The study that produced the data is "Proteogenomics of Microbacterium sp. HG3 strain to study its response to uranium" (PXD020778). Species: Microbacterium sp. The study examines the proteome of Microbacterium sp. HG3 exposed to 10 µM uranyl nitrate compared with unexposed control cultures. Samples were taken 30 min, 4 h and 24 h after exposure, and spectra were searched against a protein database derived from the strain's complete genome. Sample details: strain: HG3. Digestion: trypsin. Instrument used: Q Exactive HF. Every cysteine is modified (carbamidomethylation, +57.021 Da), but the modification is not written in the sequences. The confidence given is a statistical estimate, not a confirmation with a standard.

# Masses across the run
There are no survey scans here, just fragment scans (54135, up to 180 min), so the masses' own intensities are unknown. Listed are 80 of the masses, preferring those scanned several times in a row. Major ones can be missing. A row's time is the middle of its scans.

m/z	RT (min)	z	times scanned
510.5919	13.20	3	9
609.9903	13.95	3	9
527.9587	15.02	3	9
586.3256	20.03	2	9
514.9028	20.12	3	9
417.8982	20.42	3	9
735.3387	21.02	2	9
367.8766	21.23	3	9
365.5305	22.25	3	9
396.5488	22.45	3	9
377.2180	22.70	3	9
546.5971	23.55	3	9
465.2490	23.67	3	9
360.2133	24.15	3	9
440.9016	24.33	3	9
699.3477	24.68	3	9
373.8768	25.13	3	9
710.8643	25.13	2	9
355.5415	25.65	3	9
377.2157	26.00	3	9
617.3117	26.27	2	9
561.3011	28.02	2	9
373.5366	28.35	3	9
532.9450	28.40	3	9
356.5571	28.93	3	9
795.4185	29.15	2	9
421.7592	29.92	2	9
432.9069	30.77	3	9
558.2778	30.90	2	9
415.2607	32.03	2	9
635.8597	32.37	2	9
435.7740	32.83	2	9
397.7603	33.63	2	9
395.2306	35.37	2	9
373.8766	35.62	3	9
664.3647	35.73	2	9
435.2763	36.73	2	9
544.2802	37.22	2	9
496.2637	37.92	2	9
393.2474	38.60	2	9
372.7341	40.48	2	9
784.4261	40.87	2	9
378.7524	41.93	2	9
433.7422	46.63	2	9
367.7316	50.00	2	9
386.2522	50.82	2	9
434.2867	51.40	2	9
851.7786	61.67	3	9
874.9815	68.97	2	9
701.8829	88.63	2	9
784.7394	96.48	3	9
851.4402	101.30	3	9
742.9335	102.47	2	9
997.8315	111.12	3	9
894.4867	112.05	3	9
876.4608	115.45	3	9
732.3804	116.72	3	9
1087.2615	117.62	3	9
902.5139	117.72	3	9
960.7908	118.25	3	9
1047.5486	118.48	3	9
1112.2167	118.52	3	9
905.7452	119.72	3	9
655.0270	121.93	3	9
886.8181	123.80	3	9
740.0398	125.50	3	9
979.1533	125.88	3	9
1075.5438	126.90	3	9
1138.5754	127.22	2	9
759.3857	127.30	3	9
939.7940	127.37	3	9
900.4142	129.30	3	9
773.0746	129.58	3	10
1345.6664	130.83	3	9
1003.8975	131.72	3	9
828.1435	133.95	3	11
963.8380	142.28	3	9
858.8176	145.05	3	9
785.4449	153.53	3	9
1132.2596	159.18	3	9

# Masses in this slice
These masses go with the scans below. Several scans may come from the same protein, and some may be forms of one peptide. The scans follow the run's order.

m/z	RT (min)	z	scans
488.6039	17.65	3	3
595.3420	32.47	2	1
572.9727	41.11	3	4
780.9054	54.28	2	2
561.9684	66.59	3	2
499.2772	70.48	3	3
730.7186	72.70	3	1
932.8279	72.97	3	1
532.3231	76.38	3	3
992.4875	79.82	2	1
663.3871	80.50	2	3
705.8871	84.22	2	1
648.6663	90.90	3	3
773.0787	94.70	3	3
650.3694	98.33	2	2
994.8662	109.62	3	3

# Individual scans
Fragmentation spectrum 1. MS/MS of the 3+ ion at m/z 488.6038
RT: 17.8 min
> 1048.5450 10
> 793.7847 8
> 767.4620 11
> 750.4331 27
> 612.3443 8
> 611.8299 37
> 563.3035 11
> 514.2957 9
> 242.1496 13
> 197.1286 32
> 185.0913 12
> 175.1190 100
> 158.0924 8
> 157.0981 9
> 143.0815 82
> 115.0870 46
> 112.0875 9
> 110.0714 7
Fragment matches: imm. R-NH3 = 112.09; a2 = 115.09; b2 = 143.08; int PS-CO = 157.10; y1-NH3 = 158.09; y1 = 175.12; int PS = 185.09; int VP = 197.13; b3 = 242.15; y4 = 514.30; y10 2+ = 563.30; y11 2+ = 611.83
Leading candidate: AAVPSAAEPRPIER (confidence 0.90)

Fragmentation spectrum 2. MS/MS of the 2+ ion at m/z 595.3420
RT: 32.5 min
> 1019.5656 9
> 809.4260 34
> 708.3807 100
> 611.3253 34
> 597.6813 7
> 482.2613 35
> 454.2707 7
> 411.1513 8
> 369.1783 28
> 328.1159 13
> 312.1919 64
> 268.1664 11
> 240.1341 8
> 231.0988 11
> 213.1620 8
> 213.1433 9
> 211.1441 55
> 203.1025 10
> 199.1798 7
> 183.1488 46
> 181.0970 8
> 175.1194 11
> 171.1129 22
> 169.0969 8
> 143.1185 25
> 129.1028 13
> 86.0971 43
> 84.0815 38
Fragment matches: imm. L/I = 86.10; a2 = 143.12; b2 = 171.11; y1 = 175.12; int PL-CO = 183.15; int PL = 211.14; b3 = 268.17; int PLT = 312.19; y7 = 611.33; y8 = 708.38; y9 = 809.43; y11 = 1019.57
Leading candidate: AVPLTPPGGPGAR (confidence 0.90)

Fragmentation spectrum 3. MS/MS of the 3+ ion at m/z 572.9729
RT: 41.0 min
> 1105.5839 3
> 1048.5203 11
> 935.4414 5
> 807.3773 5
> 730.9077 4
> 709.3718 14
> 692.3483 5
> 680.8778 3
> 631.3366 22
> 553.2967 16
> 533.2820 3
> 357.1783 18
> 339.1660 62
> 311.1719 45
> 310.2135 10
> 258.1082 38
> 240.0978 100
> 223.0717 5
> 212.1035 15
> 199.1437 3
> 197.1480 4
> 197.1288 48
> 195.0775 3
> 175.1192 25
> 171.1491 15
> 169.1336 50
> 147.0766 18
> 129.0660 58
Fragment matches: int VP-CO = 169.13; int VV-CO = 171.15; y1 = 175.12; int VP = 197.13; int VV = 199.14; b2-H2O = 240.10; b2 = 258.11; int PVI = 310.21; b3-H2O = 339.17; b3 = 357.18; y8 2+ = 533.28; b5 = 553.30; y10 2+ = 631.34; y11 2+ = 680.88; y5-NH3 = 692.35; y5 = 709.37; y6-NH3 = 807.38; y7-NH3 = 935.44; y8-NH3 = 1048.52
Leading candidate: EQVVPVIQDTYNRR (confidence 0.75) / EQVVPVLQDTYNRR (confidence 0.25)
From: DNA helicase (NMQ05_00105, A0ACD4B6D4, Microbacterium maritypicum)

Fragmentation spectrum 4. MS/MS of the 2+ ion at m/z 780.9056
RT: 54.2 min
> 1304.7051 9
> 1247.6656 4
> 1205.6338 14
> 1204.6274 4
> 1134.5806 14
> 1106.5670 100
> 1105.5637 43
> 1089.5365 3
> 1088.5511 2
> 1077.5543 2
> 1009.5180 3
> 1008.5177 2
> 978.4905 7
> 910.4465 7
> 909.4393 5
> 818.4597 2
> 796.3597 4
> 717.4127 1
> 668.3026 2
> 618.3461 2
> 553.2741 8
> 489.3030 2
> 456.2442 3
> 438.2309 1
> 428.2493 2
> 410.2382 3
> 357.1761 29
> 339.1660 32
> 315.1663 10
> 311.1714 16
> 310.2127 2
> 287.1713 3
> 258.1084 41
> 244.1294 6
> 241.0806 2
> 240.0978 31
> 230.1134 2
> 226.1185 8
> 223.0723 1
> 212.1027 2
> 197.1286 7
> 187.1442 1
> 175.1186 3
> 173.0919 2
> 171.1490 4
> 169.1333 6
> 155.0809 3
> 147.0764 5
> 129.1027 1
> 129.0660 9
Fragment matches: int VP-CO = 169.13; y1 = 175.12; int VP = 197.13; a2 = 230.11; b2-H2O = 240.10; b2-NH3 = 241.08; b2 = 258.11; int PVI = 310.21; b3-H2O = 339.17; b3 = 357.18; b4-H2O = 438.23; b4 = 456.24; y4 = 553.27; y5 = 668.30; y6 = 796.36; y7 = 909.44; y9 = 1105.56; y10 = 1204.63
Leading candidate: EQVVPVIQDTYNR (confidence 0.75) / EQVVPVLQDTYNR (confidence 0.25)
From: DNA helicase (NMQ05_00105, A0ACD4B6D4, Microbacterium maritypicum)
Probable co-eluting peptide: ATAAIGVCTVEGATLK/2 at m/z 781.41, with b2 = 173.09; b3 = 244.13; b4 = 315.17; b5 = 428.25; y5 = 489.30; y6 = 618.35; y7 = 717.41; y8 = 818.46; y9 = 978.49; y10 = 1077.55; y11 = 1134.58; y12 = 1247.67

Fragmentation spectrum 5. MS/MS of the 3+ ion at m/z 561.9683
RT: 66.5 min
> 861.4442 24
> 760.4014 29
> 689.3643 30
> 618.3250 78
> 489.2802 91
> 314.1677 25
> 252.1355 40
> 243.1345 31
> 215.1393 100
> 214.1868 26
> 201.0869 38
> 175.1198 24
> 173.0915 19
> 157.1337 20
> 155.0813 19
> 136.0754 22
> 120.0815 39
Fragment matches: int AT-H2O = 155.08; int AT = 173.09; y1 = 175.12; int AE = 201.09; a2 = 215.14; b2 = 243.13; y5 = 489.28; y6 = 618.33; y7 = 689.36; y8 = 760.40; y9 = 861.44
Leading candidate: ELLAEVPATAAEGSGLR (confidence 0.90)
From: DUF3710 domain-containing protein (F6W70_08860, A0AAD3X549, Microbacterium maritypicum)

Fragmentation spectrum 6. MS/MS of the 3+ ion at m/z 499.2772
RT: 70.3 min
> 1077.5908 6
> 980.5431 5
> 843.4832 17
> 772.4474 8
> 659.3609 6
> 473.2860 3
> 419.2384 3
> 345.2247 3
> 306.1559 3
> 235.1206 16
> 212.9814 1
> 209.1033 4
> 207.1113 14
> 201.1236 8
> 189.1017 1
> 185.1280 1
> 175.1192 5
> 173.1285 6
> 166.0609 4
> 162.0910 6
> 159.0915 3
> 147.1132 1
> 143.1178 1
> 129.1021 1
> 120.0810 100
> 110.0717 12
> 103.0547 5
Fragment matches: imm. H = 110.07; imm. F = 120.08; imm. W = 159.09; int SL-CO = 173.13; y1 = 175.12; int LA = 185.13; int SL = 201.12; a2 = 207.11; int HA = 209.10; int PH = 235.12; int APH = 306.16; y3 = 345.22; b8 2+ = 419.24; y4 = 473.29; y5 = 659.36; y6 = 772.45; y7 = 843.48; y8 = 980.54; y9 = 1077.59
Leading candidate: FSLAPHALWQGIR (confidence 0.99)
From: Na+/H+ antiporter NhaA (nhaA, A0ACD4B217, Microbacterium maritypicum)

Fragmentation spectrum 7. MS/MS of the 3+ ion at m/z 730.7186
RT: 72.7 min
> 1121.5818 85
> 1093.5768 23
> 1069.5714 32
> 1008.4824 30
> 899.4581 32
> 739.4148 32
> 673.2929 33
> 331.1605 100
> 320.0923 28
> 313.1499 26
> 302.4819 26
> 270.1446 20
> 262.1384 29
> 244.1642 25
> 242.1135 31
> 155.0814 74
Fragment matches: int PG = 155.08; int GSP = 242.11; int PAT = 270.14; y4-H2O = 313.15; y4 = 331.16; b10 = 1008.48; y11 = 1069.57; a11 = 1093.58; b11 = 1121.58
Leading candidate: GGSPMPPRDLIPLKMPATPGSA (confidence 0.60)
From: DUF3710 domain-containing protein (F6W70_08860, A0AAD3X549, Microbacterium maritypicum), if the peptide is right

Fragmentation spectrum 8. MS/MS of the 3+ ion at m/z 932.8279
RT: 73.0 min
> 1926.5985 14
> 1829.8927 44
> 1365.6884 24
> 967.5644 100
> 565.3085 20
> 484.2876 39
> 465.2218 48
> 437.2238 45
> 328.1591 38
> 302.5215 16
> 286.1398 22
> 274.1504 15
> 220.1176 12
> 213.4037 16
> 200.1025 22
Fragment matches: b2 = 200.10; int DGL = 286.14; b3 = 328.16; a4 = 437.22; b4 = 465.22; y8 2+ = 484.29; y8 = 967.56; b18 = 1829.89
Leading candidate: AQQHPDGLIDLSVGSPVDPTPDIIRR (confidence 0.60)

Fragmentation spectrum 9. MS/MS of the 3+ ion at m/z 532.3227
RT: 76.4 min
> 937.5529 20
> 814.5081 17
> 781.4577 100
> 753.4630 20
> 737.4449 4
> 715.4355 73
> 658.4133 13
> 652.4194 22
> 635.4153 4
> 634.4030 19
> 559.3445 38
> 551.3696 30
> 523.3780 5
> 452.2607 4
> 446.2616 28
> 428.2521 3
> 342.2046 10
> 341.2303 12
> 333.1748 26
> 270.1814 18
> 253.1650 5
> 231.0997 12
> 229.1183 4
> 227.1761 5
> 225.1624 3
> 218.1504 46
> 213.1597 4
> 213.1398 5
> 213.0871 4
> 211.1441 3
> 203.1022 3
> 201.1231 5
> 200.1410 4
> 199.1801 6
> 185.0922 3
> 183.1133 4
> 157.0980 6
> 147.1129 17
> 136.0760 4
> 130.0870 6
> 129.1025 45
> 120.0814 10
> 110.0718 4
Fragment matches: y1-H2O = 129.10; y1-NH3 = 130.09; y1 = 147.11; int VG = 157.10; int LL-CO = 199.18; y2-H2O = 200.14; y2-NH3 = 201.12; int TE-CO = 203.10; int PL = 211.14; int TE-H2O = 213.09; int VL = 213.16; y2 = 218.15; int LL = 227.18; int EV = 229.12; int TE = 231.10; b2-NH3 = 253.17; int GVL = 270.18; y3 = 333.17; b3 = 341.23; int LLD = 342.20; y4-H2O = 428.25; y4 = 446.26; b5 = 551.37; y5 = 559.34; b6-H2O = 634.40; b6 = 652.42; y6 = 658.41; y7 = 715.44; a7 = 753.46; b7 = 781.46; y8 = 814.51; b9 = 937.55
Leading candidate: LRAPLTEVGVLLDAK (confidence 0.99)
From: ABC transporter ATP-binding protein (NMQ05_13590, A0ACD4B3V4, Microbacterium maritypicum)

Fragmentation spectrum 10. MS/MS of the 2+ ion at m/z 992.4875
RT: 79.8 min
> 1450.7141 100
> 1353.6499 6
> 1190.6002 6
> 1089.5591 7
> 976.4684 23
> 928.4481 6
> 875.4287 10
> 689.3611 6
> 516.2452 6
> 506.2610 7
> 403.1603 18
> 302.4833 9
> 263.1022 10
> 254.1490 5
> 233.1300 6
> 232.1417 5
Fragment matches: y2 = 232.14; b2 = 263.10; b4-H2O = 403.16; b5-H2O = 516.25; y6 = 689.36; y8 = 875.43; y9 = 976.47; y10 = 1089.56; y11 = 1190.60; y12 = 1353.65; y13 = 1450.71
Leading candidate: FDASLPYTLTADQETVGR (confidence 0.99)

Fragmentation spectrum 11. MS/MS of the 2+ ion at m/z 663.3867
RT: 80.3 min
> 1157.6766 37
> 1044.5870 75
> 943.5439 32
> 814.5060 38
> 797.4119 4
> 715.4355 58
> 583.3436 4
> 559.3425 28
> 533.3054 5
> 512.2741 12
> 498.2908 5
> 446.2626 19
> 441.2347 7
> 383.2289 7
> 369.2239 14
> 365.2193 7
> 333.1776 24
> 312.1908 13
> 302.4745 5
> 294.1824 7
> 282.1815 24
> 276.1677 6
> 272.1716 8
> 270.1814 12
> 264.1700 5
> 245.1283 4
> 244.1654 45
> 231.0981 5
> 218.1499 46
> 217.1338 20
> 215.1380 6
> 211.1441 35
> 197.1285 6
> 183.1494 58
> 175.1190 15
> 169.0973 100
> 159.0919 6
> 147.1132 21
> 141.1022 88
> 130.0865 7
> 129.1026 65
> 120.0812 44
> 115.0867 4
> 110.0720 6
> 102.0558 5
Compared with scan 9, this peptide measures about 269.19 Da lighter. The peaks in common include scan 9's y1, y2, y3, y4, y5, y7 and y8. Shifted by that mass: that scan's b5 to 282.18 (b3 here), b6 to 383.23 (b4 here), b7 to 512.27 (b5 here).
Fragment matches: imm. E = 102.06; y1-H2O = 129.10; y1-NH3 = 130.09; a2 = 141.10; y1 = 147.11; b2 = 169.10; int PL-CO = 183.15; int LT-H2O = 197.13; int PL = 211.14; int LT = 215.14; y2 = 218.15; int TE = 231.10; b3-H2O = 264.17; int GVL = 270.18; b3 = 282.18; int PLT-H2O = 294.18; int PLT = 312.19; y3 = 333.18; b4-H2O = 365.22; b4 = 383.23; int PLTE = 441.23; y4 = 446.26; b5 = 512.27; y5 = 559.34; y7 = 715.44; y8 = 814.51; y9 = 943.54; y10 = 1044.59; y11 = 1157.68
Leading candidate: APLTEVGVLLDAK (confidence 0.99)
From: ABC transporter ATP-binding protein (NMQ05_13590, A0ACD4B3V4, Microbacterium maritypicum)

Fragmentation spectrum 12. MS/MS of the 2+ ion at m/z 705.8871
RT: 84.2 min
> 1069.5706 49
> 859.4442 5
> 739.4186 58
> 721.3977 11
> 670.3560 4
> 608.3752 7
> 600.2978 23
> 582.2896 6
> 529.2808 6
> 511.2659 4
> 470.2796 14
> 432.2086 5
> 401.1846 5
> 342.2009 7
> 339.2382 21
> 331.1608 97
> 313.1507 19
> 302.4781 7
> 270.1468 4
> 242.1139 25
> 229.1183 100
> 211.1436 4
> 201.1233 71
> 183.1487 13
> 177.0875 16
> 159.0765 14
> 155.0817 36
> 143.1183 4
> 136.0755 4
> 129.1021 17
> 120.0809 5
Fragment matches: int PG = 155.08; y2-H2O = 159.08; y2 = 177.09; int IP-CO = 183.15; a2 = 201.12; int IP = 211.14; b2 = 229.12; int PGS = 242.11; int PAT = 270.15; y4-H2O = 313.15; y4 = 331.16; int PLK = 339.24; b3 = 342.20; int MPAT = 401.18; y5 = 432.21; int PLKM = 470.28; y7-H2O = 582.29; y7 = 600.30; y11 = 1069.57
Leading candidate: DLIPLKMPATPGSA (confidence 0.99)
From: DUF3710 domain-containing protein (F6W70_08860, A0AAD3X549, Microbacterium maritypicum)

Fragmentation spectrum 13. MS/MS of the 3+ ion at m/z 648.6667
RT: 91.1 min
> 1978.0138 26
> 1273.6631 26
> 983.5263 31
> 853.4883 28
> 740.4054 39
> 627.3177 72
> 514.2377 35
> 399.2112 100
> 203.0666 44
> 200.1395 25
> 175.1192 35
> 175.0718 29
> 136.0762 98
Fragment matches: imm. Y = 136.08; a2 = 175.07; y1 = 175.12; b2 = 203.07; y3 = 399.21; y4 = 514.24; y5 = 627.32; y6 = 740.41; y7 = 853.49; y10 = 1273.66
Leading candidate: SDLQNLYQELILDHSR (confidence 0.99)
From: SUF system NifU family Fe-S cluster assembly protein (NMQ05_03050, A0ACD4B7Y0, Microbacterium maritypicum)

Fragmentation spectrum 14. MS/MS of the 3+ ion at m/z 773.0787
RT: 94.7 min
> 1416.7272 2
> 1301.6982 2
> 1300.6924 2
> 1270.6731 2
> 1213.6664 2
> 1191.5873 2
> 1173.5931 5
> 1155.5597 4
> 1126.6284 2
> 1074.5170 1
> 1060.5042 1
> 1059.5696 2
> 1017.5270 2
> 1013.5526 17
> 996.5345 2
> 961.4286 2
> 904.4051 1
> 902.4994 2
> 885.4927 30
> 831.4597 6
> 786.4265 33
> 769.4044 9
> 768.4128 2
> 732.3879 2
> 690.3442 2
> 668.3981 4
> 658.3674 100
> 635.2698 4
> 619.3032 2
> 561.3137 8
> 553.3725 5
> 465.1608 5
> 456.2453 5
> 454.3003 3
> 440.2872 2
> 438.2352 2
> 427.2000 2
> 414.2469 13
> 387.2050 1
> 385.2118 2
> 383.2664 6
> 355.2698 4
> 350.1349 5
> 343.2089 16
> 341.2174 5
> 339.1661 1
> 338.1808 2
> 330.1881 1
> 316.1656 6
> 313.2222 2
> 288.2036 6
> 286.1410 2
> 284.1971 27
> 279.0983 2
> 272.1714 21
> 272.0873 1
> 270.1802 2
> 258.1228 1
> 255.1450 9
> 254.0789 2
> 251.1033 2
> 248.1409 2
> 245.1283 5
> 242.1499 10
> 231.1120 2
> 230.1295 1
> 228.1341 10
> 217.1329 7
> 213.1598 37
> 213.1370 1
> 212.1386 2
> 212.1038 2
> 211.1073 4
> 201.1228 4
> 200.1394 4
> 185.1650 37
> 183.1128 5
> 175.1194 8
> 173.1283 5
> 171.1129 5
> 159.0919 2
Fragment matches: int VA = 171.11; int SL-CO = 173.13; y1 = 175.12; int SL-H2O = 183.11; a2 = 185.17; int QV-CO = 200.14; int SL = 201.12; b2 = 213.16; int PF-CO = 217.13; int QV = 228.13; int LQ = 242.15; int PF = 245.13; int DY-CO = 251.10; y2-NH3 = 255.15; int VAV = 270.18; y2 = 272.17; int DY = 279.10; b3 = 284.20; int GLD = 286.14; int PFA = 316.17; int LQV = 341.22; y3 = 343.21; int DYA = 350.13; a4 = 355.27; b4 = 383.27; int PFAA = 387.21; y4 = 414.25; b5 = 440.29; int DYAD = 465.16; b6 = 553.37; y5 = 561.31; y6 = 658.37; b7 = 668.40; y7-NH3 = 769.40; y7 = 786.43; b8 = 831.46; y8 = 885.49; b9 = 902.50; y9-NH3 = 996.53; y9 = 1013.55; b10 = 1017.53; y10 = 1126.63; b12 = 1191.59; y11 = 1213.67; y12 = 1300.69; y12 13C = 1301.70
Leading candidate: IVAVGLDYADSSLQVQPFAAPR (confidence 0.99)
From: DUF3710 domain-containing protein (F6W70_08860, A0AAD3X549, Microbacterium maritypicum)

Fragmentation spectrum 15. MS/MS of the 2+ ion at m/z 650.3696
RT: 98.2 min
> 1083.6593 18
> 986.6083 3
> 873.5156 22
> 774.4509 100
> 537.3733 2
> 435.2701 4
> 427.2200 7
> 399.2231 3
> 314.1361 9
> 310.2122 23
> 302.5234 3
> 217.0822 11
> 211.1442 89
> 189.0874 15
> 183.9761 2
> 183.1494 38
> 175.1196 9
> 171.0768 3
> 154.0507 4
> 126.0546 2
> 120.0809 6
Fragment matches: imm. F = 120.08; y1 = 175.12; int PL-CO = 183.15; a2 = 189.09; int PL = 211.14; b2 = 217.08; int PLV = 310.21; b3 = 314.14; a4 = 399.22; b4 = 427.22; y3 = 435.27; y6 = 774.45; y7 = 873.52; y8 = 986.61; y9 = 1083.66
Leading candidate: SEPLVPLELFR (confidence 0.99)
From: MFS transporter (F6W70_11645, A0AAD3X0M6, Microbacterium maritypicum)

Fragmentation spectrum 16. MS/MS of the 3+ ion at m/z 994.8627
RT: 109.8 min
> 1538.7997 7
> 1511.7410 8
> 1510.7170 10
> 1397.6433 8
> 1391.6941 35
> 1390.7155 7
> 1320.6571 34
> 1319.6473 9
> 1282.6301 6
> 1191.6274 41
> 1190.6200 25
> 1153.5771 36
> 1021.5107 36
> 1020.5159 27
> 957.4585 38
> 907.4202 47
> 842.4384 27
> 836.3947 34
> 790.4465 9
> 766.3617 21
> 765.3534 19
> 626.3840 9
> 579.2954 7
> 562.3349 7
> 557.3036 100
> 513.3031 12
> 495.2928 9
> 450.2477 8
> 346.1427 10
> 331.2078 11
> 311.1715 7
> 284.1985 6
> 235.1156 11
Fragment matches: b3 = 284.20; y3 = 331.21; b6-H2O = 495.29; b6 = 513.30; y5 = 557.30; int PHTLI = 562.33; b7 = 626.38; y8 = 842.44; y9 = 957.46; y11 = 1153.58; y12 = 1282.63; y13 = 1397.64; y14 = 1510.72
Leading candidate: LGIASALLGDPHTLILDEPVN[Deamidated]GLDPEGVR (confidence 0.90)
From: ABC transporter ATP-binding protein (NMQ05_13590, A0ACD4B3V4, Microbacterium maritypicum)

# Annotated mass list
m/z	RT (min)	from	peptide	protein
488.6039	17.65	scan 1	AAVPSAAEPRPIER	-
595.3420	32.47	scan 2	AVPLTPPGGPGAR	-
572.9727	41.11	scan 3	EQVVPVIQDTYNRR (I or L uncertain)	DNA helicase (A0ACD4B6D4)
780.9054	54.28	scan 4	EQVVPVIQDTYNR (I or L uncertain)	DNA helicase (A0ACD4B6D4)
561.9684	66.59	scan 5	ELLAEVPATAAEGSGLR	DUF3710 domain-containing protein (A0AAD3X549)
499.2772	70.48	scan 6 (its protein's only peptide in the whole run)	FSLAPHALWQGIR	nhaA (rests on one peptide)
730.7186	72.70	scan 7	GGSPMPPRDLIPLKMPATPGSA (uncertain)	DUF3710 domain-containing protein (A0AAD3X549), if the peptide is right
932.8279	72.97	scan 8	AQQHPDGLIDLSVGSPVDPTPDIIRR (uncertain)	-
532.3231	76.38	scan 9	LRAPLTEVGVLLDAK	ABC transporter ATP-binding protein (A0ACD4B3V4)
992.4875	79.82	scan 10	FDASLPYTLTADQETVGR	-
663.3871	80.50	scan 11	APLTEVGVLLDAK	ABC transporter ATP-binding protein (A0ACD4B3V4)
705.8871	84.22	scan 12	DLIPLKMPATPGSA	DUF3710 domain-containing protein (A0AAD3X549)
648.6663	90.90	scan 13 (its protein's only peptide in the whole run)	SDLQNLYQELILDHSR	SUF system NifU family Fe-S cluster assembly protein (A0ACD4B7Y0) (rests on one peptide)
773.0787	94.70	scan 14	IVAVGLDYADSSLQVQPFAAPR	DUF3710 domain-containing protein (A0AAD3X549)
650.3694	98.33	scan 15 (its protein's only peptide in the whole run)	SEPLVPLELFR	MFS transporter (A0AAD3X0M6) (rests on one peptide)
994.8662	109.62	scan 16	LGIASALLGDPHTLILDEPVN[Deamidated]GLDPEGVR	ABC transporter ATP-binding protein (A0ACD4B3V4)

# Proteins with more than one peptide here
- Scans 3 and 4: 2 peptides of DNA helicase (NMQ05_00105, A0ACD4B6D4, Microbacterium maritypicum). These scans cover residues 49-62 of its 166 residues.
- Scans 5, 12 and 14: 3 peptides of DUF3710 domain-containing protein (F6W70_08860, A0AAD3X549, Microbacterium maritypicum). These scans cover residues 60-81, 114-130 and 182-195 of its 195 residues. Scan 7 may belong here too.
- Scans 9, 11 and 16: 3 peptides of ABC transporter ATP-binding protein (NMQ05_13590, A0ACD4B3V4, Microbacterium maritypicum). These scans cover residues 68-82 and 136-164 of its 303 residues.